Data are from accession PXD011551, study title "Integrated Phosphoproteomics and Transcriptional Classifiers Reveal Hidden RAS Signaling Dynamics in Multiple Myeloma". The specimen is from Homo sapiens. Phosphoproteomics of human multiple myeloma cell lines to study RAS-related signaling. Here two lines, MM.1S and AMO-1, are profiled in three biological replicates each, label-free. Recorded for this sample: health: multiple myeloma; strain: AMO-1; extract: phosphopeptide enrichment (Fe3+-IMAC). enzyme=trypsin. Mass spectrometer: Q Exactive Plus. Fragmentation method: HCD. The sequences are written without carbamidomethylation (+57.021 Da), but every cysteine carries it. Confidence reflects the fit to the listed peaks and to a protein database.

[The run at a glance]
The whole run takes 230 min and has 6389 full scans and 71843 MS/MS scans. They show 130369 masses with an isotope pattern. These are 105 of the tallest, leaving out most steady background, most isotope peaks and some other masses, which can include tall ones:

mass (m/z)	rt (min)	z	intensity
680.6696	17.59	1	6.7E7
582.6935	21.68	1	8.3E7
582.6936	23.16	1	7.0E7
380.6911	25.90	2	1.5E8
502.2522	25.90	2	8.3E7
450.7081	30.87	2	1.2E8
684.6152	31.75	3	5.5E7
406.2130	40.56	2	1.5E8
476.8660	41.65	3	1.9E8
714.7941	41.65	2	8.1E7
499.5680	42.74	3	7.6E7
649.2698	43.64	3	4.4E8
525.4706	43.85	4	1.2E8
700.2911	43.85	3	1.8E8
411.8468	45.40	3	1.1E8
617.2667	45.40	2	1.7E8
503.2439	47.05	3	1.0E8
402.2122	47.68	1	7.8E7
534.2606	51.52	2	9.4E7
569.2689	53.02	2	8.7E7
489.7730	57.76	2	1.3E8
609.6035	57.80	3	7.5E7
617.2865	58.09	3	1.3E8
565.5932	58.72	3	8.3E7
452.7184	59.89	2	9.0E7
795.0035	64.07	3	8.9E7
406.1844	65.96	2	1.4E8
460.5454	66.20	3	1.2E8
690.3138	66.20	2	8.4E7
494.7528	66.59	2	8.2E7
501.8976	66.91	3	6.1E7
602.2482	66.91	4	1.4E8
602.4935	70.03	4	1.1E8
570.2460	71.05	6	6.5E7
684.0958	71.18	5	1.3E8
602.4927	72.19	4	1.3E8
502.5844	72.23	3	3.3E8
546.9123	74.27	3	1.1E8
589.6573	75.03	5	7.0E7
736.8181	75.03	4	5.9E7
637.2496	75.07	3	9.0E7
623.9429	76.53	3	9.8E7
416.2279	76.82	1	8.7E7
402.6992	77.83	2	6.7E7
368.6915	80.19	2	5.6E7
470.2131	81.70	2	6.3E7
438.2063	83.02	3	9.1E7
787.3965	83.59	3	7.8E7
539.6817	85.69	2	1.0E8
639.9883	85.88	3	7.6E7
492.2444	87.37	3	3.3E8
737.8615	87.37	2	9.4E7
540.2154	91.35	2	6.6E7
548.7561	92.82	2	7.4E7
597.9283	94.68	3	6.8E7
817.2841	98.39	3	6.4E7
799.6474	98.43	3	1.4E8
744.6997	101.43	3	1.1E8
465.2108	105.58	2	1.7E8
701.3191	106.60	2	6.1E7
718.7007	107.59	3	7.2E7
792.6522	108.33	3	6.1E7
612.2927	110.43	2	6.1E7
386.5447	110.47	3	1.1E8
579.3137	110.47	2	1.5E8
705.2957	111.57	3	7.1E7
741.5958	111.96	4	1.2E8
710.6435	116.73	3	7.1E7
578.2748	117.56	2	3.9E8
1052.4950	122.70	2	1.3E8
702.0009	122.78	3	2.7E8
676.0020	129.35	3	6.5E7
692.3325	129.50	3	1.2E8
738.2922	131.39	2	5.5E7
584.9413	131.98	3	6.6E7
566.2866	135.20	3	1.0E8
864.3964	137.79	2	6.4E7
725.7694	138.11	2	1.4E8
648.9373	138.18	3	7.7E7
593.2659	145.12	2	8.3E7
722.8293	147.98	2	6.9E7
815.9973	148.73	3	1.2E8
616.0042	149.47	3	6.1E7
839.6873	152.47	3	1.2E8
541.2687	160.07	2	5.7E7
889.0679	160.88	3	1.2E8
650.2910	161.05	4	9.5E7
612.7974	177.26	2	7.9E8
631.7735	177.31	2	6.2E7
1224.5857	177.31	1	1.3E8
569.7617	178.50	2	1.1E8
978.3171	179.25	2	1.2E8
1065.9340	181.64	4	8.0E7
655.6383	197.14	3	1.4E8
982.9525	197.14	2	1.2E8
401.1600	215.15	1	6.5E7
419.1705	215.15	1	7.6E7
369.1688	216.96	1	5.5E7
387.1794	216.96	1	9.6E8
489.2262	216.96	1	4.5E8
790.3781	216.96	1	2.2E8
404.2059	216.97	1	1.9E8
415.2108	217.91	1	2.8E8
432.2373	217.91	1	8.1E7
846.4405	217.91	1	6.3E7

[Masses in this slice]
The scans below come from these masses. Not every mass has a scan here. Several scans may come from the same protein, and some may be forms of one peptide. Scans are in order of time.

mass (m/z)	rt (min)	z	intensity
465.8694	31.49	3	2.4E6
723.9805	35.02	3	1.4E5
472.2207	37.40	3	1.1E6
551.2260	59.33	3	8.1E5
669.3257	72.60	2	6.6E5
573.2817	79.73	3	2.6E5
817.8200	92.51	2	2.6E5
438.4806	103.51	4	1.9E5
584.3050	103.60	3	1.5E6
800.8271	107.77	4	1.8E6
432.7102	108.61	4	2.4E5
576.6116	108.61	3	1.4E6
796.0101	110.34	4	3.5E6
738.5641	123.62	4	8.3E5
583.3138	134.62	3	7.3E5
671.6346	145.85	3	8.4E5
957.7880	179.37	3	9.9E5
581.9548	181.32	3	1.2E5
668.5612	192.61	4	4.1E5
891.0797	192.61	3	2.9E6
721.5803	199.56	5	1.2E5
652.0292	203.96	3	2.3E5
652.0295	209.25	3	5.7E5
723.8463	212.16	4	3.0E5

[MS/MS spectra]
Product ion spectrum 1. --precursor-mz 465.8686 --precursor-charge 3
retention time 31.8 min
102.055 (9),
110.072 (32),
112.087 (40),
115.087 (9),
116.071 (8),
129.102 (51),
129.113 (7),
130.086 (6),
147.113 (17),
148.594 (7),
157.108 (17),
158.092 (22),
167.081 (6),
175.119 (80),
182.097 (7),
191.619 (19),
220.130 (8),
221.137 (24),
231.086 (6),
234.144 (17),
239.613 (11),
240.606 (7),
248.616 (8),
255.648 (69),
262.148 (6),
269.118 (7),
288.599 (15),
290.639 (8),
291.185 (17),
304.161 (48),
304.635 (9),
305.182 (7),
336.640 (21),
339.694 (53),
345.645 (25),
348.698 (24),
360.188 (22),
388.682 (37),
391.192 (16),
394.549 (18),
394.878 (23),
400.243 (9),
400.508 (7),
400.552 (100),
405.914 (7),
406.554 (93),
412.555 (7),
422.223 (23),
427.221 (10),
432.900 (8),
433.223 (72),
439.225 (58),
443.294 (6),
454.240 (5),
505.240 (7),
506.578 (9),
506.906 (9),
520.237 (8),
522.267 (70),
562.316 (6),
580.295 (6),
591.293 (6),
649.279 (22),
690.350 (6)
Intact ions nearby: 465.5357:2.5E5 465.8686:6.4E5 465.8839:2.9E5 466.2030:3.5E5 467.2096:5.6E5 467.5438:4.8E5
Proposed peptides:
#1 RQRS(ph)VS(ph)PYSR (0.99)
Protein: Cyclin-dependent kinase 12 (CDK12, Q9NYV4)
Fragment ions:
| m/z | ion |
|---|---|
| 112.087 | Imm-R-NH3 |
| 129.113 | a1+ |
| 157.108 | y1-H2O+ |
| 158.092 | y1-NH3+ |
| 175.119 | y1+ |
| 221.137 | b3++ |
| 255.648 | b4-H3PO4++ |
| 262.148 | y2+ |
| 304.635 | b4++ |
| 305.182 | b5-H3PO4++ |
| 388.682 | b6-H3PO4++ |
| 505.240 | y4-NH3+ |
| 522.267 | y4+ |
| 591.293 | y5-H3PO4+ |
| 690.350 | y6-H3PO4+ |

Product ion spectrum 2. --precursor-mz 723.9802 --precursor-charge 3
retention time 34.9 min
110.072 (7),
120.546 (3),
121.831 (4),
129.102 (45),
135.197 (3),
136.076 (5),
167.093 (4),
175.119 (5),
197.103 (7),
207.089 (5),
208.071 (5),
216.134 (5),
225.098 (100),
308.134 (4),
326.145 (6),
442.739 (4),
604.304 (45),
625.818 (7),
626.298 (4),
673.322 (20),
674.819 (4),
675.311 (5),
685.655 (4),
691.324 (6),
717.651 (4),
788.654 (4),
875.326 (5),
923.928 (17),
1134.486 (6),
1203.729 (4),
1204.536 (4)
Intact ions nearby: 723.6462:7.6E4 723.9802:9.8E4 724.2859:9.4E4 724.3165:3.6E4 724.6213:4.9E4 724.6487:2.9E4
Proposed peptides:
#1 SHTSSNYDSYKKS(ph)PGSTSR as its M+1 isotope (0.65)
#2 SHTS(ph)SNYDSYKKSPGSTSR as its M+1 isotope (0.10)
#3 SHTSSNYDS(ph)YKKSPGSTSR as its M+1 isotope (0.05)
#4 SHTSS(ph)NYDSYKKSPGSTSR as its M+1 isotope (0.05)
Protein: Cyclin-dependent kinase 12 (CDK12, Q9NYV4)
Fragment ions (first sequence):
| m/z | ion |
|---|---|
| 110.072 | Imm-H |
| 136.076 | Imm-Y |
| 175.119 | y1+ |
| 197.103 | a2+ |
| 225.098 | b2+ |
| 308.134 | b3-H2O+ |
| 326.145 | b3+ |
| 604.304 | y6+ |
| 673.322 | y7-H3PO4+ |
| 923.928 | y17-H3PO4++ |

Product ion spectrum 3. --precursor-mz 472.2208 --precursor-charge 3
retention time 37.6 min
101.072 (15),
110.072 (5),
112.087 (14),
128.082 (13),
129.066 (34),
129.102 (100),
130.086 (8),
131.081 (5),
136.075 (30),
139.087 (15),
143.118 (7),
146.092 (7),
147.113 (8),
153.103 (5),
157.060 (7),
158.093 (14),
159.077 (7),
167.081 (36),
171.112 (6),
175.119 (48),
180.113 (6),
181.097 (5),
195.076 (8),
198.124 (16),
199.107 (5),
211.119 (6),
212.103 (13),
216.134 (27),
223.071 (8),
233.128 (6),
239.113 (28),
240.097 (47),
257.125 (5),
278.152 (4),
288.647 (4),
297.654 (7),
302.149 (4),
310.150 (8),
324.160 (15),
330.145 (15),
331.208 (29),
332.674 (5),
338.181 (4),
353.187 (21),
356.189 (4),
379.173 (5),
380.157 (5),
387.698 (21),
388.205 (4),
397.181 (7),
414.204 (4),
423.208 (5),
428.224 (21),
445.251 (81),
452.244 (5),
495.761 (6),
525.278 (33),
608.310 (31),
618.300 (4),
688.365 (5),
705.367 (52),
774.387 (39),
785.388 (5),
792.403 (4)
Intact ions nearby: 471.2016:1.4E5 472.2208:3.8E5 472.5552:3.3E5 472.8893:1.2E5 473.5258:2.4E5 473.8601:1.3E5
Proposed peptides:
#1 QQASKS(ph)PYNGVR (0.80)
#2 QQAS(ph)KSPYNGVR (0.20)
Protein: Cyclin-L1 (CCNL1, Q9UK58)
Fragment ions (first sequence):
| m/z | ion |
|---|---|
| 101.072 | a1+ |
| 112.087 | Imm-R-NH3 |
| 131.081 | int AS-CO |
| 136.075 | Imm-Y |
| 158.093 | y1-NH3+ |
| 159.077 | int AS |
| 175.119 | y1+ |
| 198.124 | int SK-H2O |
| 216.134 | int SK |
| 239.113 | b2-H2O+ |
| 240.097 | b2-NH3+ |
| 257.125 | b2+ |
| 310.150 | b3-H2O+ |
| 331.208 | y3+ |
| 353.187 | y6++ |
| 387.698 | y7-H3PO4++ |
| 397.181 | b4-H2O+ |
| 428.224 | y4-NH3+ |
| 445.251 | y4+ |
| 525.278 | b5-H2O+ |
| 608.310 | y5+ |
| 705.367 | y6+ |
| 774.387 | y7-H3PO4+ |

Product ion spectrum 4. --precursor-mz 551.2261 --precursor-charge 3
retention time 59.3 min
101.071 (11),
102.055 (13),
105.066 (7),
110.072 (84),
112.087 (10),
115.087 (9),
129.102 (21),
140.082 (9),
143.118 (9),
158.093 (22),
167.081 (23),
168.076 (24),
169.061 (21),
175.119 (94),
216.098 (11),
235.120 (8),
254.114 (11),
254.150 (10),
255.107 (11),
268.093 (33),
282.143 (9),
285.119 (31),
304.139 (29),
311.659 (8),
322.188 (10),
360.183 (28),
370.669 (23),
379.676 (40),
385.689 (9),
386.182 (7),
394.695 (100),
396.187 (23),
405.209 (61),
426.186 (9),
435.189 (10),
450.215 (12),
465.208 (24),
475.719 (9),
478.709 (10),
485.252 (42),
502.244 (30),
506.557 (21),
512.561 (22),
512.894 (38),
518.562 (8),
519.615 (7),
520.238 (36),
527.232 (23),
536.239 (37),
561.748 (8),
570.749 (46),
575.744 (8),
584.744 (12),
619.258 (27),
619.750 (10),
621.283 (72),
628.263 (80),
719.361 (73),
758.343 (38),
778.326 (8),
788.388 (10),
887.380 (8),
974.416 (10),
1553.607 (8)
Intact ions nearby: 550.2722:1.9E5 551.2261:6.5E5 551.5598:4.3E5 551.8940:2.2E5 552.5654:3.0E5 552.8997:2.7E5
Proposed peptides:
#1 QGLDS(ph)PSEHTDTER (0.95)
Protein: POU domain, class 2, transcription factor 2 (POU2F2, P09086)
Fragment ions:
| m/z | ion |
|---|---|
| 101.071 | a1+ |
| 102.055 | Imm-E |
| 110.072 | Imm-H |
| 112.087 | Imm-R-NH3 |
| 158.093 | a2+ |
| 168.076 | b2-H2O+ |
| 169.061 | b2-NH3+ |
| 175.119 | y1+ |
| 282.143 | b3-NH3+ |
| 370.669 | y6-H2O++ |
| 379.676 | y6++ |
| 396.187 | b4-H2O+ |
| 405.209 | y3+ |
| 435.189 | y7-H2O++ |
| 478.709 | y8-H2O++ |
| 518.562 | prec-H3PO4+++ |
| 520.238 | y4+ |
| 527.232 | y9-H2O++ |
| 536.239 | y9++ |
| 570.749 | y10-H3PO4++ |
| 621.283 | y5+ |
| 628.263 | y11-H3PO4++ |
| 758.343 | y6+ |
| 887.380 | y7+ |
| 974.416 | y8+ |

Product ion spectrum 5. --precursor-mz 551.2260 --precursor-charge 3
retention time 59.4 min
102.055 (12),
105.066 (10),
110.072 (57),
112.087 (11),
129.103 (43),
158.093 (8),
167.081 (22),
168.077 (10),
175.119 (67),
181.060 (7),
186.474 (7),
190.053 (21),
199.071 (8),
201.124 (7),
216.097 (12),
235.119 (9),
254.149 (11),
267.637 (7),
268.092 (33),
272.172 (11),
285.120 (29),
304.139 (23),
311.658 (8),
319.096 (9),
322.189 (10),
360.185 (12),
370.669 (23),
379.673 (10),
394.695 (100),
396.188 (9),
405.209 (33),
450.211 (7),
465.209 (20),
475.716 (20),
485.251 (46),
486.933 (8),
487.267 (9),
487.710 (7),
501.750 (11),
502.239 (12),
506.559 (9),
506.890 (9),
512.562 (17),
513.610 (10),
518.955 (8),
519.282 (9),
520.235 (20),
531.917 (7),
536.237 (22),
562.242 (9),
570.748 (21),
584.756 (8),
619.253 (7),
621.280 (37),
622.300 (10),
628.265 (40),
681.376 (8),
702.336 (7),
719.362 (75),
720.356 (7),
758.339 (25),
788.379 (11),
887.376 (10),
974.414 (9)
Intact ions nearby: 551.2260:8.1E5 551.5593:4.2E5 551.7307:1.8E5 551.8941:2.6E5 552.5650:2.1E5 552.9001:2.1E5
Same precursor as scan 4 and at about the same time. The peaks in common include that scan's y3+, y4+, y5+, y6+, y6++, y7+, y8+ and y9++.
Proposed peptides:
#1 QGLDS(ph)PSEHTDTER (0.99)
Protein: POU domain, class 2, transcription factor 2 (POU2F2, P09086)
Fragment ions:
| m/z | ion |
|---|---|
| 102.055 | Imm-E |
| 110.072 | Imm-H |
| 112.087 | Imm-R-NH3 |
| 158.093 | a2+ |
| 168.077 | b2-H2O+ |
| 175.119 | y1+ |
| 370.669 | y6-H2O++ |
| 379.673 | y6++ |
| 396.188 | b4-H2O+ |
| 405.209 | y3+ |
| 487.710 | y8++ |
| 520.235 | y4+ |
| 536.237 | y9++ |
| 570.748 | y10-H3PO4++ |
| 621.280 | y5+ |
| 628.265 | y11-H3PO4++ |
| 758.339 | y6+ |
| 887.376 | y7+ |
| 974.414 | y8+ |

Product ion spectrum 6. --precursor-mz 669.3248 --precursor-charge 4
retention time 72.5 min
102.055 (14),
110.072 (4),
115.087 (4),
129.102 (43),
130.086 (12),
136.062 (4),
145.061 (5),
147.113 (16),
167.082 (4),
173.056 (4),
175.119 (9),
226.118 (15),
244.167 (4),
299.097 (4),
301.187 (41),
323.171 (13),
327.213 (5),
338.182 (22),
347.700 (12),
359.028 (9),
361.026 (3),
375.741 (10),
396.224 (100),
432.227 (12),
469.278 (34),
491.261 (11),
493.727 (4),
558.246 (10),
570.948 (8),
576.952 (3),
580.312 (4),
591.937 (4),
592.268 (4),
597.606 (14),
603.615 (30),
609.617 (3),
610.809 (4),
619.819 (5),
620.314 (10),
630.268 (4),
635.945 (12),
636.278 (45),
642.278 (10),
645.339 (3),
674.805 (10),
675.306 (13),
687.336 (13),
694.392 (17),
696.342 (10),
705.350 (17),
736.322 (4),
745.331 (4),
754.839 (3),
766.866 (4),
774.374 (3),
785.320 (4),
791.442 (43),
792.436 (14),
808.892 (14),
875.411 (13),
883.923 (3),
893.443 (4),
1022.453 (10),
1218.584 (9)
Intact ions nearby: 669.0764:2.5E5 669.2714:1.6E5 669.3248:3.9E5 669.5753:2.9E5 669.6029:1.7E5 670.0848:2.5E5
Proposed peptides:
#1 KETTSGTSTEPVKNSS(ph)PAPPQPAPGK as its M+1 isotope (0.70)
#2 KETTSGTSTEPVKNS(ph)SPAPPQPAPGK as its M+1 isotope (0.15)
Protein: Cyclin-dependent kinase 12 (CDK12, Q9NYV4)
Fragment ions (first sequence):
| m/z | ion |
|---|---|
| 102.055 | Imm-E |
| 129.102 | y1-H2O+ |
| 130.086 | y1-NH3+ |
| 145.061 | int SG |
| 147.113 | y1+ |
| 226.118 | int PQ |
| 301.187 | y3+ |
| 323.171 | int PPQ |
| 347.700 | y7++ |
| 396.224 | y8++ |
| 469.278 | y5+ |
| 491.261 | int PAPPQ |
| 580.312 | y6-NH3+ |
| 687.336 | b7-H2O+ |
| 694.392 | y7+ |
| 791.442 | y8+ |
| 808.892 | b16-H3PO4++ |
| 875.411 | b9-H2O+ |
| 1218.584 | b12+ |

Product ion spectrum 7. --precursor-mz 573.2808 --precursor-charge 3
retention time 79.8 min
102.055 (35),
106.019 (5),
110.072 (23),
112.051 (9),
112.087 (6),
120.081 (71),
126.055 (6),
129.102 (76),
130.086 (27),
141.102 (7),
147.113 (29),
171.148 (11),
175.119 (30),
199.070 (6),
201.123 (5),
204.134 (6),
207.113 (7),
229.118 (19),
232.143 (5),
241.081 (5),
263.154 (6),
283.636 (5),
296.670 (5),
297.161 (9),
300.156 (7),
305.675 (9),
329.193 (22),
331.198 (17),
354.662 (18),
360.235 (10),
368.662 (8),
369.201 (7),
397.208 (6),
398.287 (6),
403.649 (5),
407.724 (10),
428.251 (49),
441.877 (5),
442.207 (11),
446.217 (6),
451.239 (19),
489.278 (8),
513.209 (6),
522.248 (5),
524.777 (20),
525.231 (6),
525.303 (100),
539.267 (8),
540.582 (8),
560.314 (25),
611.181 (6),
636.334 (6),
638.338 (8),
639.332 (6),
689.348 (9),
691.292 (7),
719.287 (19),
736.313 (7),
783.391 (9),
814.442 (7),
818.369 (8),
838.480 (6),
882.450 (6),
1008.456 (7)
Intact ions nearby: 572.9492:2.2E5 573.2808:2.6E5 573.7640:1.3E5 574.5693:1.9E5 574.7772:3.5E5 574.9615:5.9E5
Proposed peptides:
#1 QRQS(ph)GVVVEEPPPSK as its M+1 isotope (0.99)
Protein: Cyclin-dependent kinase 12 (CDK12, Q9NYV4)
Fragment ions:
| m/z | ion |
|---|---|
| 102.055 | Imm-E |
| 112.087 | Imm-R-NH3 |
| 129.102 | y1-H2O+ |
| 130.086 | y1-NH3+ |
| 147.113 | y1+ |
| 207.113 | b3++ |
| 263.154 | y5++ |
| 331.198 | y3+ |
| 368.662 | b6++ |
| 369.201 | b7-H3PO4++ |
| 428.251 | y4+ |
| 525.303 | y5+ |
| 539.267 | b5-H3PO4+ |
| 560.314 | y11-H2O++ |
| 636.334 | y6-H2O+ |
| 638.338 | b6-H3PO4+ |
| 719.287 | b6-NH3+ |
| 736.313 | b6+ |
| 783.391 | y7+ |
| 818.369 | b7-NH3+ |
| 882.450 | y8+ |

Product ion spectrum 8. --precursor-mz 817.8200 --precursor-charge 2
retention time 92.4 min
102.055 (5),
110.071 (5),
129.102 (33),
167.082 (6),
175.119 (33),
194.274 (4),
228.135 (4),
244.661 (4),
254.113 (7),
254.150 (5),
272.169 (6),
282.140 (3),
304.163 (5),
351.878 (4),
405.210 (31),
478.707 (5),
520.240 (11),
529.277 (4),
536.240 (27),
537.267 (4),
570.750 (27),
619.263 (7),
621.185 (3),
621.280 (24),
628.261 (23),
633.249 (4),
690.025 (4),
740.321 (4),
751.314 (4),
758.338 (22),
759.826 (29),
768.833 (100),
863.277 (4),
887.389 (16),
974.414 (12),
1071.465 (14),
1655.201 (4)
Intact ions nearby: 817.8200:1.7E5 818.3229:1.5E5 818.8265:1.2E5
Compared with scan 5, this peptide measures about 17.03 Da lighter. The peaks in common include that scan's y1+, y3+, y4+, y5+, y6+, y7+, y8+ and y9++.
Proposed peptides:
#1 (pyro)-QGLDS(ph)PSEHTDTER (0.99)
Protein: POU domain, class 2, transcription factor 2 (POU2F2, P09086)
Fragment ions:
| m/z | ion |
|---|---|
| 102.055 | Imm-E |
| 110.071 | Imm-H |
| 175.119 | y1+ |
| 254.150 | a3+ |
| 282.140 | b3+ |
| 304.163 | y2+ |
| 405.210 | y3+ |
| 478.707 | y8-H2O++ |
| 520.240 | y4+ |
| 536.240 | y9++ |
| 570.750 | y10-H3PO4++ |
| 621.280 | y5+ |
| 628.261 | y11-H3PO4++ |
| 740.321 | y6-H2O+ |
| 758.338 | y6+ |
| 768.833 | prec-H3PO4++ |
| 887.389 | y7+ |
| 974.414 | y8+ |
| 1071.465 | y9+ |

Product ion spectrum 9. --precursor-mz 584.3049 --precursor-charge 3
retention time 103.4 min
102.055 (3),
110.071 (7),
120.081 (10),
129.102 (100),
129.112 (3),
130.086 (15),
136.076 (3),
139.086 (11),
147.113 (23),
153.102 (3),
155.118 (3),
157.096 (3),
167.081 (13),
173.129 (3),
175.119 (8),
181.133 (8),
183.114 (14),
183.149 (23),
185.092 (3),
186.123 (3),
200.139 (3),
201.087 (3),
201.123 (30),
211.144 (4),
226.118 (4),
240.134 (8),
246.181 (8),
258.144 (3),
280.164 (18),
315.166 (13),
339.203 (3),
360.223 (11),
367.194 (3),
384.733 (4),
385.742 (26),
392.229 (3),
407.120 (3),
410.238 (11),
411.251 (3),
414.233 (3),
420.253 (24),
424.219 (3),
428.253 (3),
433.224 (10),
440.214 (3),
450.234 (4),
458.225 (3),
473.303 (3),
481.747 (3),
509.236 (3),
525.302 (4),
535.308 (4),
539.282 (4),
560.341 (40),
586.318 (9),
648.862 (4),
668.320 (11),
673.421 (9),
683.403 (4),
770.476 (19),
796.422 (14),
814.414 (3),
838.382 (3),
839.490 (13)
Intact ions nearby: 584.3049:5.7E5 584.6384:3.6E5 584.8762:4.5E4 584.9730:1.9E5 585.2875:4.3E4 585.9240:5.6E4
Proposed peptides:
#1 EVKAEEKS(ph)PISINVK (0.98)
Protein: Cyclin-L1 (CCNL1, Q9UK58)
Fragment ions:
| m/z | ion |
|---|---|
| 102.055 | a1+ |
| 129.102 | y1-H2O+ |
| 130.086 | y1-NH3+ |
| 147.113 | y1+ |
| 183.149 | int PI-CO |
| 200.139 | int KA |
| 201.087 | int AE |
| 201.123 | a2+ |
| 211.144 | int PI |
| 240.134 | int EK-H2O |
| 246.181 | y2+ |
| 258.144 | int EK |
| 315.166 | int SIN |
| 339.203 | b3-H2O+ |
| 360.223 | y3+ |
| 385.742 | y7++ |
| 410.238 | b4-H2O+ |
| 414.233 | int SINV |
| 420.253 | y8-H3PO4++ |
| 428.253 | b4+ |
| 458.225 | int KAEE |
| 473.303 | y4+ |
| 525.302 | int PISIN |
| 539.282 | b5-H2O+ |
| 560.341 | y5+ |
| 648.862 | y12-H3PO4++ |
| 668.320 | b6-H2O+ |
| 673.421 | y6+ |
| 770.476 | y7+ |
| 796.422 | b7-H2O+ |
| 839.490 | y8-H3PO4+ |

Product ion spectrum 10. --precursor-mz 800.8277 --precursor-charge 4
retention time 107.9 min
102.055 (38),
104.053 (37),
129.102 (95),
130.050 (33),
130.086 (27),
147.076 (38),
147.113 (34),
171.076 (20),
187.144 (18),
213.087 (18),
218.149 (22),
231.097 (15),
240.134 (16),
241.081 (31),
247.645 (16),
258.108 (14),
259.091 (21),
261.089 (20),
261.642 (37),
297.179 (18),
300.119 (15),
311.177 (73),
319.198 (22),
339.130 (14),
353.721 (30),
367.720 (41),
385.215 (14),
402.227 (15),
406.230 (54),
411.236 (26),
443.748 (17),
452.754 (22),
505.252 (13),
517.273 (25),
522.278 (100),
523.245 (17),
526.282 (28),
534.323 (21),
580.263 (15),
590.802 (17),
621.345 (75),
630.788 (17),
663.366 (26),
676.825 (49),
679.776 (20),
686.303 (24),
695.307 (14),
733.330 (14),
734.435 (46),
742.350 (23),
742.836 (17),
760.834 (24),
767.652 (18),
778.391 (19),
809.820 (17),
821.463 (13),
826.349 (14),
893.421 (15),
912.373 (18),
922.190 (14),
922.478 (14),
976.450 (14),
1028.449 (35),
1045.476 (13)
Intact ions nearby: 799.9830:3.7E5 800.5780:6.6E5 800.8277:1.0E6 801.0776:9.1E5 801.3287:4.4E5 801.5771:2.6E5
Proposed peptides:
#1 KQQHVISTEEGDMMETNS(ph)T(ph)DDEKSTAK as its M+1 isotope (0.45)
#2 KQQHVISTEEGDMMET(ph)NST(ph)DDEKSTAK as its M+1 isotope (0.30)
#3 KQQHVISTEEGDMMET(ph)NS(ph)TDDEKSTAK as its M+1 isotope (0.25)
Protein: Histone deacetylase complex subunit SAP130 (SAP130, Q9H0E3)
Fragment ions (first sequence):
| m/z | ion |
|---|---|
| 102.055 | Imm-E |
| 104.053 | Imm-M |
| 129.102 | y1-H2O+ |
| 130.086 | y1-NH3+ |
| 147.113 | y1+ |
| 213.087 | int TE-H2O |
| 218.149 | y2+ |
| 231.097 | int TE |
| 240.134 | b2-NH3+ |
| 241.081 | int EE-H2O |
| 259.091 | int EE |
| 261.089 | int ME |
| 261.642 | b4++ |
| 311.177 | b5++ |
| 319.198 | y3+ |
| 367.720 | b6++ |
| 385.215 | b3+ |
| 402.227 | b7-H2O++ |
| 406.230 | y4+ |
| 411.236 | b7++ |
| 452.754 | b8-H2O++ |
| 505.252 | b4-NH3+ |
| 517.273 | b9-H2O++ |
| 522.278 | b4+ |
| 526.282 | b9++ |
| 534.323 | y5+ |
| 590.802 | b10++ |
| 621.345 | b5+ |
| 663.366 | y6+ |
| 676.825 | b12++ |
| 679.776 | y12-H3PO4++ |
| 733.330 | b13-H2O++ |
| 734.435 | b6+ |
| 742.350 | b13++ |
| 778.391 | y7+ |
| 809.820 | y14-H3PO4++ |
| 821.463 | b7+ |
| 893.421 | y8+ |
| 976.450 | y9-H3PO4+ |

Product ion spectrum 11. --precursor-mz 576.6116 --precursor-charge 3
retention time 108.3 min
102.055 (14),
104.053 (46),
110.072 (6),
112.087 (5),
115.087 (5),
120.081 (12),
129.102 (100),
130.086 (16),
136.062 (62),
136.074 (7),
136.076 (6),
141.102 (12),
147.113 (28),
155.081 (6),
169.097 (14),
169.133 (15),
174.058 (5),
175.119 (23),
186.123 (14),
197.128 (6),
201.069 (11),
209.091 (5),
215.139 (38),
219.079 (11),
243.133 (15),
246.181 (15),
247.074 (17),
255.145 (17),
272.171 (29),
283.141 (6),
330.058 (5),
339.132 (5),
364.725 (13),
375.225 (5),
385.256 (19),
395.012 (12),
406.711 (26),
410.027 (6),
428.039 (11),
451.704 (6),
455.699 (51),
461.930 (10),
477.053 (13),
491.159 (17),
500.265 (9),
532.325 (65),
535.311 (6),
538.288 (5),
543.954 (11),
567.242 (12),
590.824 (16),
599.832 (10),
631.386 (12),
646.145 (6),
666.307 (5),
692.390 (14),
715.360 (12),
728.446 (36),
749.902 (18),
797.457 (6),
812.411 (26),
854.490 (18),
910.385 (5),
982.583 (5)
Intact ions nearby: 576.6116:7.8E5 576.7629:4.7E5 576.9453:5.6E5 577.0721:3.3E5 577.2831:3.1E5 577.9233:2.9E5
Proposed peptides:
#1 MDGKESKGS(ph)PVFLPR (0.98)
Protein: Cyclin-dependent kinase 12 (CDK12, Q9NYV4)
Fragment ions:
| m/z | ion |
|---|---|
| 102.055 | Imm-E |
| 104.053 | Imm-M |
| 112.087 | Imm-R-NH3 |
| 120.081 | Imm-F |
| 175.119 | y1+ |
| 219.079 | a2+ |
| 247.074 | b2+ |
| 255.145 | y2-NH3+ |
| 272.171 | y2+ |
| 364.725 | y6++ |
| 385.256 | y3+ |
| 451.704 | b9-H3PO4++ |
| 532.325 | y4+ |
| 535.311 | y10-H3PO4++ |
| 543.954 | prec-H3PO4+++ |
| 599.832 | y11-H3PO4++ |
| 631.386 | y5+ |
| 692.390 | y13-H3PO4++ |
| 728.446 | y6+ |
| 749.902 | y14-H3PO4++ |
| 797.457 | y7-H3PO4+ |
| 854.490 | y8-H3PO4+ |
| 982.583 | y9-H3PO4+ |

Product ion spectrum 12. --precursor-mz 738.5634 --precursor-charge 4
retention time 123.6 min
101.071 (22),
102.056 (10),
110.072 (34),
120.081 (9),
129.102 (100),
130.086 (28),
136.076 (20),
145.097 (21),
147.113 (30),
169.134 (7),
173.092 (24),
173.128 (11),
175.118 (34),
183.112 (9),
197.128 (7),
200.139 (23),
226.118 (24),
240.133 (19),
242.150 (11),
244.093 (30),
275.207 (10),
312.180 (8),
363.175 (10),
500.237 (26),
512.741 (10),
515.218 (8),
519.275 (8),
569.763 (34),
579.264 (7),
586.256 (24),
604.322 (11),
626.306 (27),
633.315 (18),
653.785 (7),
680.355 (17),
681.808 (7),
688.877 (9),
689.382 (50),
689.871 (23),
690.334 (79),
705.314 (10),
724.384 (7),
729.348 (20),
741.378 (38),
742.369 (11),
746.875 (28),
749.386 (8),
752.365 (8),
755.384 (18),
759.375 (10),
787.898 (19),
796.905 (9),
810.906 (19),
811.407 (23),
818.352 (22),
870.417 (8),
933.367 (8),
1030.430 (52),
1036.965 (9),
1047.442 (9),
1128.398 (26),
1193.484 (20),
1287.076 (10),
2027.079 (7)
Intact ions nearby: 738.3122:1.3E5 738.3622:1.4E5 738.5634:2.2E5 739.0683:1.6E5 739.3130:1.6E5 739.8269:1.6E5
Proposed peptides: none found

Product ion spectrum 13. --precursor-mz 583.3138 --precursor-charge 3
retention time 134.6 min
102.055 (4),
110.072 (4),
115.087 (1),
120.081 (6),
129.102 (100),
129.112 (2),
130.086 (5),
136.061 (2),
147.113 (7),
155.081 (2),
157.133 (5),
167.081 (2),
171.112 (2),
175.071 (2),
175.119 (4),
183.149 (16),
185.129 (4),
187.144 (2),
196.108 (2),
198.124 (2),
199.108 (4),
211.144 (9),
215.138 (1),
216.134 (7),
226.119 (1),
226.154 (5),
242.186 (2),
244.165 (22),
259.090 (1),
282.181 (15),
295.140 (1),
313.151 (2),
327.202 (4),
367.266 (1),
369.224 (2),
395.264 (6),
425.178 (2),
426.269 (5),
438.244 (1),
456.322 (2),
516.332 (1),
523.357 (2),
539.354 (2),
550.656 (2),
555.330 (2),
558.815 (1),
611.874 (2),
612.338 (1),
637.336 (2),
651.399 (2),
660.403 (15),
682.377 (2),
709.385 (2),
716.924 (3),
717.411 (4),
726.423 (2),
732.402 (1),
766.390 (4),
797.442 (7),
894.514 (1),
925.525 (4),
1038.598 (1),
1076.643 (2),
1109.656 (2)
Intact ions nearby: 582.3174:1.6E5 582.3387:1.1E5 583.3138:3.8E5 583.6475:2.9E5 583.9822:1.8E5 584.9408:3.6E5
Proposed peptides:
#1 DSKPIALKEEIVT(ph)PK (0.99)
Protein: Cyclin-dependent kinase 12 (CDK12, Q9NYV4)
Fragment ions:
| m/z | ion |
|---|---|
| 102.055 | Imm-E |
| 129.102 | y1-H2O+ |
| 130.086 | y1-NH3+ |
| 147.113 | y1+ |
| 175.071 | a2+ |
| 226.154 | y2-H2O+ |
| 244.165 | y2+ |
| 282.181 | int PIA |
| 313.151 | b3-H2O+ |
| 327.202 | y3-H3PO4+ |
| 395.264 | int PIAL |
| 425.178 | y3+ |
| 426.269 | y4-H3PO4+ |
| 539.354 | y5-H3PO4+ |
| 550.656 | prec-H3PO4+++ |
| 555.330 | y10-H3PO4++ |
| 611.874 | y11-H3PO4++ |
| 612.338 | b6+ |
| 637.336 | y5+ |
| 660.403 | y12-H3PO4++ |
| 709.385 | y12++ |
| 766.390 | y6+ |
| 797.442 | y7-H3PO4+ |
| 925.525 | y8-H3PO4+ |
| 1109.656 | y10-H3PO4+ |

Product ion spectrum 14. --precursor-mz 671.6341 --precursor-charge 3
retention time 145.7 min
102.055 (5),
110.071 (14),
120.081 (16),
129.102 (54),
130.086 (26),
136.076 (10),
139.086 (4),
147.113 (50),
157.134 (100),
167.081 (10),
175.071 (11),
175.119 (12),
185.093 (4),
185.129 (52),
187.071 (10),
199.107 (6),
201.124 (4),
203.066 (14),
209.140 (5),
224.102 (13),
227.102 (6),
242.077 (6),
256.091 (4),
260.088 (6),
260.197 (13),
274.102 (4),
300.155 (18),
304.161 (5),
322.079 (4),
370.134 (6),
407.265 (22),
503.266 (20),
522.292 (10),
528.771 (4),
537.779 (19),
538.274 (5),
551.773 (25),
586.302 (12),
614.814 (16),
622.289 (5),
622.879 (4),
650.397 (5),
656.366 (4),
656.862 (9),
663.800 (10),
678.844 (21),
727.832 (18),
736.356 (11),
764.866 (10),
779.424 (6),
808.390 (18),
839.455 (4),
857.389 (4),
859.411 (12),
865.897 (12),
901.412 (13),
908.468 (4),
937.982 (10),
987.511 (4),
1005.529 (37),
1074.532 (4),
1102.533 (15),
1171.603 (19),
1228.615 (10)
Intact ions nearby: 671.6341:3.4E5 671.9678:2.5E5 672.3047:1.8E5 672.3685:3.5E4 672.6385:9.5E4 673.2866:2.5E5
Proposed peptides:
#1 LADSGDGAGPS(ph)PEEKDFLK (0.99)
Protein: G-patch domain and KOW motifs-containing protein (GPKOW, Q92917)
Fragment ions:
| m/z | ion |
|---|---|
| 102.055 | Imm-E |
| 120.081 | Imm-F |
| 129.102 | y1-H2O+ |
| 130.086 | y1-NH3+ |
| 147.113 | y1+ |
| 157.134 | a2+ |
| 175.071 | int DS-CO |
| 185.129 | b2+ |
| 187.071 | int AD |
| 199.107 | int PE-CO |
| 203.066 | int DS |
| 227.102 | int PE |
| 242.077 | int DSG-H2O |
| 256.091 | int ADS-H2O |
| 260.088 | int DSG |
| 260.197 | y2+ |
| 274.102 | int ADS |
| 300.155 | b3+ |
| 322.079 | int GPS(ph) |
| 407.265 | y3+ |
| 503.266 | y8++ |
| 522.292 | y4+ |
| 537.779 | y9-H3PO4++ |
| 586.302 | y10-H3PO4++ |
| 614.814 | y11-H3PO4++ |
| 663.800 | y11++ |
| 678.844 | y13-H3PO4++ |
| 727.832 | y13++ |
| 736.356 | y14-H3PO4++ |
| 764.866 | y15-H3PO4++ |
| 779.424 | y6+ |
| 808.390 | y16-H3PO4++ |
| 865.897 | y17-H3PO4++ |
| 901.412 | y18-H3PO4++ |
| 908.468 | y7+ |
| 987.511 | y8-H2O+ |
| 1005.529 | y8+ |
| 1171.603 | y10-H3PO4+ |
| 1228.615 | y11-H3PO4+ |

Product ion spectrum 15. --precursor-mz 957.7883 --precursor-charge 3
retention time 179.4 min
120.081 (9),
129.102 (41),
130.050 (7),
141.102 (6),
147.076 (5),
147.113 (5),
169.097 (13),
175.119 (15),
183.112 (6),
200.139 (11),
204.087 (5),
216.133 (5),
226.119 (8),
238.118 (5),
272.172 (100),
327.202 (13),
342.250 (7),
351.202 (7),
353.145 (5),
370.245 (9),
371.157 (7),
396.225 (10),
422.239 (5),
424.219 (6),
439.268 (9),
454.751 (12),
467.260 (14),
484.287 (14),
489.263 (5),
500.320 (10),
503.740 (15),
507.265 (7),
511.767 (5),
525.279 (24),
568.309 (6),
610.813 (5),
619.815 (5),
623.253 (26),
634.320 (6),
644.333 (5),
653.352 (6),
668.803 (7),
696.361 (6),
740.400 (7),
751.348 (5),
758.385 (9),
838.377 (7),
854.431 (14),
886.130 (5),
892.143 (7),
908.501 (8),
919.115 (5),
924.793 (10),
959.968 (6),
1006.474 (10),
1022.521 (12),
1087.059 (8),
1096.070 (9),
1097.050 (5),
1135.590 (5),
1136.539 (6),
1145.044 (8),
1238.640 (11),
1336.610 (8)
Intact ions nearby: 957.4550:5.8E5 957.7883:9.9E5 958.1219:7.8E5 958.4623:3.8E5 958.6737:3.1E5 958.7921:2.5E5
Proposed peptides:
#1 AKGLNPDGTPALSTLGGFS(ph)PASKPSS(ph)PR as its M+1 isotope (0.95)
#2 AKGLNPDGTPALSTLGGFS(ph)PASKPS(ph)SPR as its M+1 isotope (0.05)
Protein: Cyclin-L1 (CCNL1, Q9UK58)
Fragment ions (first sequence):
| m/z | ion |
|---|---|
| 120.081 | b3-H2O++ |
| 141.102 | int PA-CO |
| 169.097 | int PA |
| 175.119 | y1+ |
| 183.112 | b2-NH3+ |
| 200.139 | b2+ |
| 216.133 | int SK |
| 272.172 | y2+ |
| 342.250 | a4+ |
| 370.245 | b4+ |
| 371.157 | int PDGT |
| 454.751 | y9-H3PO4++ |
| 467.260 | b5-NH3+ |
| 484.287 | b5+ |
| 503.740 | y9++ |
| 511.767 | b11++ |
| 525.279 | y5-H3PO4+ |
| 568.309 | b12++ |
| 623.253 | y5+ |
| 668.803 | y13-H3PO4++ |
| 696.361 | b7+ |
| 740.400 | y7-H3PO4+ |
| 751.348 | y6+ |
| 838.377 | y7+ |
| 854.431 | b9+ |
| 908.501 | y9-H3PO4+ |
| 924.793 | prec-H3PO4+++ |
| 959.968 | y19-H3PO4++ |
| 1006.474 | y9+ |
| 1022.521 | b11+ |
| 1145.044 | y23-H3PO4++ |
| 1336.610 | y13-H3PO4+ |

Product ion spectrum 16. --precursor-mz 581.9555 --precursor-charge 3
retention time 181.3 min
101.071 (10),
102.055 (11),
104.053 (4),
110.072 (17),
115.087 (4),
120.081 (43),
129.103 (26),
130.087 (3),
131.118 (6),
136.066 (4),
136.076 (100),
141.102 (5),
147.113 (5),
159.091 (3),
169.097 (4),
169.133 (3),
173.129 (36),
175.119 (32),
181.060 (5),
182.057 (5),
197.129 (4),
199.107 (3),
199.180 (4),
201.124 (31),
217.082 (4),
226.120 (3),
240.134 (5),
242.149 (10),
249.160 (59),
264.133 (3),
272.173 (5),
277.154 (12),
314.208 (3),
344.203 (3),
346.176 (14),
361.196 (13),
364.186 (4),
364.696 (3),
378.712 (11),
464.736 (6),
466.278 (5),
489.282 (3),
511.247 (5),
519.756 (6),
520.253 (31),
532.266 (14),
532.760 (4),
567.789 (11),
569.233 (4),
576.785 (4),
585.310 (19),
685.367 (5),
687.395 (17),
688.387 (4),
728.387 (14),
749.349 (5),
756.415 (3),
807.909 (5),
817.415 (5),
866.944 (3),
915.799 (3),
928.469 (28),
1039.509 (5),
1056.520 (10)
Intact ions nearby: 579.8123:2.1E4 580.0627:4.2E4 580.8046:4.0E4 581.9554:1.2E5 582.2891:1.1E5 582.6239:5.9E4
Proposed peptides:
#1 RRLADSGDGAGPSPEEK as its M+2 isotope (0.45)
Protein: G-patch domain and KOW motifs-containing protein (GPKOW, Q92917), if the peptide is right
Fragment ions:
| m/z | ion |
|---|---|
| 102.055 | Imm-E |
| 129.103 | y1-H2O+ |
| 130.087 | y1-NH3+ |
| 147.113 | y1+ |
| 378.712 | b7++ |
| 464.736 | b9++ |
| 519.756 | b11-H2O++ |
| 520.253 | b11-NH3++ |
| 756.415 | b7+ |
| 928.469 | b9+ |
| 1039.509 | b11-NH3+ |
| 1056.520 | b11+ |

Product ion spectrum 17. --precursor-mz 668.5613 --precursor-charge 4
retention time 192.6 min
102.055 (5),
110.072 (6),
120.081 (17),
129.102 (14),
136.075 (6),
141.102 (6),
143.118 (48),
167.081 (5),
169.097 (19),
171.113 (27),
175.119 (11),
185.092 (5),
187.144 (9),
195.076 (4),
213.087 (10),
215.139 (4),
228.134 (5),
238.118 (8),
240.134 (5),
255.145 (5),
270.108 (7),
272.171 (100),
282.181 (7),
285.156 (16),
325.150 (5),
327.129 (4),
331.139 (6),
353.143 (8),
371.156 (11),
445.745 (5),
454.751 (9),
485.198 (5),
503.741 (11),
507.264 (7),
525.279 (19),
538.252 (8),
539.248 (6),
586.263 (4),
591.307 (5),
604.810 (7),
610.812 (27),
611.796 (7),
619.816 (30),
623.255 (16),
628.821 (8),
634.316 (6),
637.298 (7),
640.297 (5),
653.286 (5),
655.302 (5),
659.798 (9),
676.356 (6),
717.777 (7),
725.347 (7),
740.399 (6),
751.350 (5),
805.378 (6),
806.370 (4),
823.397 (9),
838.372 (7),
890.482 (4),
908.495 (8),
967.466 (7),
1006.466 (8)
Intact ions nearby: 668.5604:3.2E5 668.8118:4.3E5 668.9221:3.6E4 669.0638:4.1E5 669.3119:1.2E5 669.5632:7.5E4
Proposed peptides:
#1 GLNPDGTPALSTLGGFS(ph)PASKPSS(ph)PR (0.90)
#2 GLNPDGTPALSTLGGFS(ph)PASKPS(ph)SPR (0.10)
Protein: Cyclin-L1 (CCNL1, Q9UK58)
Fragment ions (first sequence):
| m/z | ion |
|---|---|
| 120.081 | Imm-F |
| 141.102 | int PA-CO |
| 143.118 | a2+ |
| 167.081 | int PS-H2O |
| 169.097 | int PA |
| 171.113 | b2+ |
| 175.119 | y1+ |
| 185.092 | int PS |
| 187.144 | int TL-CO |
| 213.087 | int PD |
| 215.139 | int TL |
| 228.134 | int LN |
| 255.145 | y2-NH3+ |
| 270.108 | int PDG |
| 272.171 | y2+ |
| 282.181 | int PAL |
| 285.156 | b3+ |
| 327.129 | int NPD |
| 371.156 | int PDGT |
| 454.751 | y9-H3PO4++ |
| 503.741 | y9++ |
| 525.279 | y5-H3PO4+ |
| 538.252 | y10-H3PO4++ |
| 539.248 | int PDGTPA |
| 623.255 | y5+ |
| 637.298 | b7-H2O+ |
| 640.297 | y12-H3PO4++ |
| 655.302 | b7+ |
| 725.347 | y14-H3PO4++ |
| 740.399 | y7-H3PO4+ |
| 751.350 | y6+ |
| 805.378 | b9-H2O+ |
| 806.370 | b9-NH3+ |
| 823.397 | b9+ |
| 908.495 | y9-H3PO4+ |
| 1006.466 | y9+ |

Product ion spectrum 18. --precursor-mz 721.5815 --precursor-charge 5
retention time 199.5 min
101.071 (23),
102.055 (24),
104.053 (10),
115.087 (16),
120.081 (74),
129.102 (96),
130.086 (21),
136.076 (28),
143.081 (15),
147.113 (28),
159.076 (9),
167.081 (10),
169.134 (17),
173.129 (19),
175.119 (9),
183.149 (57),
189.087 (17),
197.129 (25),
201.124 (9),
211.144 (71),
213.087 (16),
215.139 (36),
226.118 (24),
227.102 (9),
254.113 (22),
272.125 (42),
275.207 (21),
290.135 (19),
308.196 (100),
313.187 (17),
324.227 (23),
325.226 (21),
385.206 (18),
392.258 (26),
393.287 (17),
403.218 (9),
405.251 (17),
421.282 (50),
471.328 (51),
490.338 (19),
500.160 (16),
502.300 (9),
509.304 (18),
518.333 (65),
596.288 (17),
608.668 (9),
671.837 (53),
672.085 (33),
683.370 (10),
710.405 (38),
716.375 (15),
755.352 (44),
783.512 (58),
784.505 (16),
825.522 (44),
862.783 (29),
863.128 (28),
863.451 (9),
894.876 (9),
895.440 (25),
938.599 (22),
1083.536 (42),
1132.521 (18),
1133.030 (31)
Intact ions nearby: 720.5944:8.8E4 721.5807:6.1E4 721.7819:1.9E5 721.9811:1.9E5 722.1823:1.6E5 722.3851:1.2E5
Proposed peptides:
#1 TSTLPPLPLPPLLPGDDDMDS(ph)PKETLPSKPVKK (0.80)
#2 TSTLPPLPLPPLLPGDDDMDSPKET(ph)LPSKPVKK (0.05)
Protein: Cyclin-dependent kinase 12 (CDK12, Q9NYV4)
Fragment ions (first sequence):
| m/z | ion |
|---|---|
| 102.055 | Imm-E |
| 104.053 | Imm-M |
| 129.102 | y1-H2O+ |
| 130.086 | y1-NH3+ |
| 147.113 | y1+ |
| 189.087 | b2+ |
| 272.125 | b3-H2O+ |
| 275.207 | y2+ |
| 290.135 | b3+ |
| 308.196 | int LPP |
| 313.187 | int PSK |
| 324.227 | int LPL |
| 325.226 | int KPV |
| 385.206 | b4-H2O+ |
| 392.258 | y7++ |
| 403.218 | b4+ |
| 405.251 | int PPLP |
| 421.282 | int LPPL |
| 471.328 | y4+ |
| 500.160 | int PGDDD |
| 509.304 | int PSKPV |
| 518.333 | int PPLPL |
| 710.405 | b7+ |
| 755.352 | y20+++ |
| 783.512 | y7+ |
| 895.440 | y24+++ |
| 1083.536 | y20-H3PO4++ |
| 1132.521 | y20++ |
| 1133.030 | y20++ iso1 |

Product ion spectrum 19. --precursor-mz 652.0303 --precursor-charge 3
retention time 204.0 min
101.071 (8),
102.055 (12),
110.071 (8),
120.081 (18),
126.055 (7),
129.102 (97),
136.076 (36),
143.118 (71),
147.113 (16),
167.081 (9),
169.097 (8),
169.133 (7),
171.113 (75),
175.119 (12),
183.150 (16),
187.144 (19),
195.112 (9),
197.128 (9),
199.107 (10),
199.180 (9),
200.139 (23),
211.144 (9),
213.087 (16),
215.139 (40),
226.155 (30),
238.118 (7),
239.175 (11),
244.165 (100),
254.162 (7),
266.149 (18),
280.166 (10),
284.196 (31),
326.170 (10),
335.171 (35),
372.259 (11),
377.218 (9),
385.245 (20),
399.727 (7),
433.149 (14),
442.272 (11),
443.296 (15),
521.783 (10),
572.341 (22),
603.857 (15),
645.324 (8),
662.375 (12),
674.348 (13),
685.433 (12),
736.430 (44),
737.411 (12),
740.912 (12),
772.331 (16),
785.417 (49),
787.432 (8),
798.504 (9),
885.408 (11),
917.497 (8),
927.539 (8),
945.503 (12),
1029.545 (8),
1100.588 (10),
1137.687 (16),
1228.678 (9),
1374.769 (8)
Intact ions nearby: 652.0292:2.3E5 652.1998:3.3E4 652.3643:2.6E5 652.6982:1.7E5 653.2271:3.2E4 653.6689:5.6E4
Proposed peptides:
#1 GLLTPPAS(ph)PLELLEAKPK (0.99)
Protein: Krueppel-like factor 2 (KLF2, Q9Y5W3)
Fragment ions:
| m/z | ion |
|---|---|
| 102.055 | Imm-E |
| 129.102 | y1-H2O+ |
| 143.118 | a2+ |
| 147.113 | y1+ |
| 169.097 | int PA |
| 171.113 | b2+ |
| 183.150 | int PL-CO |
| 187.144 | int LT-CO |
| 195.112 | int PP |
| 197.128 | int LT-H2O |
| 199.107 | int TP |
| 200.139 | int AK |
| 211.144 | int PL |
| 215.139 | int LT |
| 226.155 | y2-H2O+ |
| 244.165 | y2+ |
| 266.149 | int PPA |
| 284.196 | b3+ |
| 372.259 | y3+ |
| 385.245 | b4+ |
| 433.149 | int PPAS(ph) |
| 443.296 | y4+ |
| 572.341 | y5+ |
| 603.857 | y11-H3PO4++ |
| 685.433 | y6+ |
| 736.430 | y14-H3PO4++ |
| 785.417 | y14++ |
| 798.504 | y7+ |
| 927.539 | y8+ |
| 1137.687 | y10+ |

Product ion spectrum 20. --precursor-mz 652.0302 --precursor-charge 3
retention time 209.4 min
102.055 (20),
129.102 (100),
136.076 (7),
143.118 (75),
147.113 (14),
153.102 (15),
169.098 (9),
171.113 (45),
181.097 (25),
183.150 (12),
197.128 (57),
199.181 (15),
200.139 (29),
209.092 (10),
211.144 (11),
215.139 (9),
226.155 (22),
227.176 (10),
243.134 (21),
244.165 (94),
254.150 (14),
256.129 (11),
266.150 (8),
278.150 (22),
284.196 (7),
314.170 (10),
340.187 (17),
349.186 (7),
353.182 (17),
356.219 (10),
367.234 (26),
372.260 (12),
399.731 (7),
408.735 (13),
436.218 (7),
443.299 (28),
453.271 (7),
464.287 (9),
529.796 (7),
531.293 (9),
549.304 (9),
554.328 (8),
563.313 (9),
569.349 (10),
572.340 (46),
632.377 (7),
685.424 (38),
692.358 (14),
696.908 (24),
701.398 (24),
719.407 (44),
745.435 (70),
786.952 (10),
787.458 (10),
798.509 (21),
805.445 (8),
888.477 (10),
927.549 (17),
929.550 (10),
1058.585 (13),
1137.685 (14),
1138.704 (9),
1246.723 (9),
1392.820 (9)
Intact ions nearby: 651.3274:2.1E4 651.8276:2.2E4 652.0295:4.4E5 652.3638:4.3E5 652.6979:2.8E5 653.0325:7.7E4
The same precursor as scan 19, but 5 min later. A modification may sit on another residue here, which would move the fragments between the two sites. The peaks in common include that scan's y2+, y3+, y4+, y5+, y6+, y7+, y8+ and y10+.
Proposed peptides:
#1 GLLT(ph)PPASPLELLEAKPK (0.99)
Protein: Krueppel-like factor 2 (KLF2, Q9Y5W3)
Fragment ions:
| m/z | ion |
|---|---|
| 102.055 | Imm-E |
| 129.102 | y1-H2O+ |
| 143.118 | a2+ |
| 147.113 | y1+ |
| 153.102 | b2-H2O+ |
| 169.098 | int PA |
| 171.113 | b2+ |
| 183.150 | int PL-CO |
| 199.181 | int LL-CO |
| 200.139 | int AK |
| 211.144 | int PL |
| 215.139 | int LE-CO |
| 226.155 | y2-H2O+ |
| 227.176 | int LL |
| 243.134 | int LE |
| 244.165 | y2+ |
| 256.129 | int PAS |
| 266.150 | int PPA |
| 284.196 | b3+ |
| 314.170 | int LEA |
| 340.187 | int PLE |
| 353.182 | int PPAS |
| 356.219 | int LEL |
| 367.234 | b4-H3PO4+ |
| 372.260 | y3+ |
| 443.299 | y4+ |
| 453.271 | int PLEL |
| 554.328 | y5-H2O+ |
| 569.349 | y10++ |
| 572.340 | y5+ |
| 632.377 | b7-H3PO4+ |
| 685.424 | y6+ |
| 696.908 | y13++ |
| 719.407 | b8-H3PO4+ |
| 745.435 | y14++ |
| 786.952 | y15-H3PO4++ |
| 787.458 | y15-H3PO4++ iso1 |
| 798.509 | y7+ |
| 927.549 | y8+ |
| 929.550 | b10-H3PO4+ |
| 1058.585 | b11-H3PO4+ |
| 1137.685 | y10+ |
| 1392.820 | y13+ |

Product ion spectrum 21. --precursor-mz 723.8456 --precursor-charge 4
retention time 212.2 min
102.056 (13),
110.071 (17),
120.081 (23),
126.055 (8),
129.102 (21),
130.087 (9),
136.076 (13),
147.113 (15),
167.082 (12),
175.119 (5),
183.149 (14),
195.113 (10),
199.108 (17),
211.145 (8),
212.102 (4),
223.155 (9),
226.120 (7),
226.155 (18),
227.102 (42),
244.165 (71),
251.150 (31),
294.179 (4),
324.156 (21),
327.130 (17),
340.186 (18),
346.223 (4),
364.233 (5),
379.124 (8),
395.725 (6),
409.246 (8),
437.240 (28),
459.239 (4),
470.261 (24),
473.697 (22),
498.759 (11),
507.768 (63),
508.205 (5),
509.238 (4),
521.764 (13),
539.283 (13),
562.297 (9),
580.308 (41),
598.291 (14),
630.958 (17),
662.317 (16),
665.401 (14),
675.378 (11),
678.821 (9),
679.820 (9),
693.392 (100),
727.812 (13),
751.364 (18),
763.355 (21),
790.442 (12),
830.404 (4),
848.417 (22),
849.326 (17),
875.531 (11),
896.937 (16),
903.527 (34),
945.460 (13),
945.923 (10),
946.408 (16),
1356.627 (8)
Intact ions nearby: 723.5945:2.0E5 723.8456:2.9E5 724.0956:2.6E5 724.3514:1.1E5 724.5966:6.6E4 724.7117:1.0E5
Proposed peptides:
#1 HLLTDLPLPPELPGGDLS(ph)PPDS(ph)PEPK as its M+1 isotope (0.99)
Protein: Cyclin-dependent kinase 12 (CDK12, Q9NYV4)
Fragment ions:
| m/z | ion |
|---|---|
| 102.056 | Imm-E |
| 110.071 | Imm-H |
| 129.102 | y1-H2O+ |
| 130.087 | y1-NH3+ |
| 147.113 | y1+ |
| 183.149 | int LP-CO |
| 195.113 | int PP |
| 199.108 | int PE-CO |
| 211.145 | int LP |
| 212.102 | int PGG |
| 223.155 | a2+ |
| 226.155 | y2-H2O+ |
| 227.102 | int PE |
| 244.165 | y2+ |
| 251.150 | b2+ |
| 324.156 | int PPE |
| 327.130 | int PGGD |
| 340.186 | int PEL |
| 346.223 | b3-H2O+ |
| 364.233 | b3+ |
| 395.725 | b7++ |
| 437.240 | int LPPE |
| 470.261 | y4+ |
| 473.697 | y8++ |
| 508.205 | y9-H3PO4++ |
| 539.283 | y5-H3PO4+ |
| 562.297 | b5-H2O+ |
| 580.308 | b5+ |
| 665.401 | a6+ |
| 675.378 | b6-H2O+ |
| 693.392 | b6+ |
| 727.812 | y14-H3PO4++ |
| 751.364 | y7-H3PO4+ |
| 790.442 | b7+ |
| 848.417 | y8-H3PO4+ |
| 849.326 | y7+ |
| 875.531 | a8+ |
| 903.527 | b8+ |
| 945.923 | y18-H3PO4++ |

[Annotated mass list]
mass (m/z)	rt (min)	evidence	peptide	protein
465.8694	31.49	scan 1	RQRS(ph)VS(ph)PYSR	CDK12
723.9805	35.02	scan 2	SHTSSNYDSYKKS(ph)PGSTSR as its M+1 isotope (site uncertain)	CDK12
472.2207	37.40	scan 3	QQASKS(ph)PYNGVR (site uncertain)	CCNL1
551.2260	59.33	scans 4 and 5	QGLDS(ph)PSEHTDTER	POU2F2
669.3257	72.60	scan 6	KETTSGTSTEPVKNSS(ph)PAPPQPAPGK as its M+1 isotope (site uncertain)	CDK12
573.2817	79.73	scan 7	QRQS(ph)GVVVEEPPPSK as its M+1 isotope	CDK12
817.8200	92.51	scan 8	(pyro)-QGLDS(ph)PSEHTDTER	POU2F2
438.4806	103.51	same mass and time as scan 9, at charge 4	EVKAEEKS(ph)PISINVK	CCNL1
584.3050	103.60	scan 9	EVKAEEKS(ph)PISINVK	CCNL1
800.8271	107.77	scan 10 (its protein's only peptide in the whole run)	KQQHVISTEEGDMMETNS(ph)T(ph)DDEKSTAK as its M+1 isotope (site uncertain)	SAP130 (rests on one peptide)
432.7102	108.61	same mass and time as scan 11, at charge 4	MDGKESKGS(ph)PVFLPR	CDK12
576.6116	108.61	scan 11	MDGKESKGS(ph)PVFLPR	CDK12
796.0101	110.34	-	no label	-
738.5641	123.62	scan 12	no label	-
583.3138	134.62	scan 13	DSKPIALKEEIVT(ph)PK	CDK12
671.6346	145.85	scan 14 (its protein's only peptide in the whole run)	LADSGDGAGPS(ph)PEEKDFLK	GPKOW (rests on one peptide)
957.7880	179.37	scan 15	AKGLNPDGTPALSTLGGFS(ph)PASKPSS(ph)PR as its M+1 isotope (site uncertain)	CCNL1
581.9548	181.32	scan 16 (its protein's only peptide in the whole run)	RRLADSGDGAGPSPEEK as its M+2 isotope (only a guess)	GPKOW, if the peptide is right (rests on one peptide)
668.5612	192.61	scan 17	GLNPDGTPALSTLGGFS(ph)PASKPSS(ph)PR (site uncertain)	CCNL1
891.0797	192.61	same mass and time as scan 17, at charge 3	GLNPDGTPALSTLGGFS(ph)PASKPSS(ph)PR (site uncertain)	CCNL1
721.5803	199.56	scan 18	TSTLPPLPLPPLLPGDDDMDS(ph)PKETLPSKPVKK (site uncertain)	CDK12
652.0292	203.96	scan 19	GLLTPPAS(ph)PLELLEAKPK	KLF2
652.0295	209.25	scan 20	GLLT(ph)PPASPLELLEAKPK	KLF2
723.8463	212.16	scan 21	HLLTDLPLPPELPGGDLS(ph)PPDS(ph)PEPK as its M+1 isotope	CDK12

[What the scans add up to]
- Scans 1, 2, 6, 7, 11, 13, 18 and 21: 8 peptides of Cyclin-dependent kinase 12 (CDK12, Q9NYV4). These scans cover residues 253-271, 298-307, 415-429, 502-516, 624-656, 664-689, 1050-1064 and 1068-1093 of its 1490 residues.
- Scans 3, 9, 15 and 17: 4 peptides of Cyclin-L1 (CCNL1, Q9UK58). These scans cover residues 317-359 and 369-380 of its 526 residues.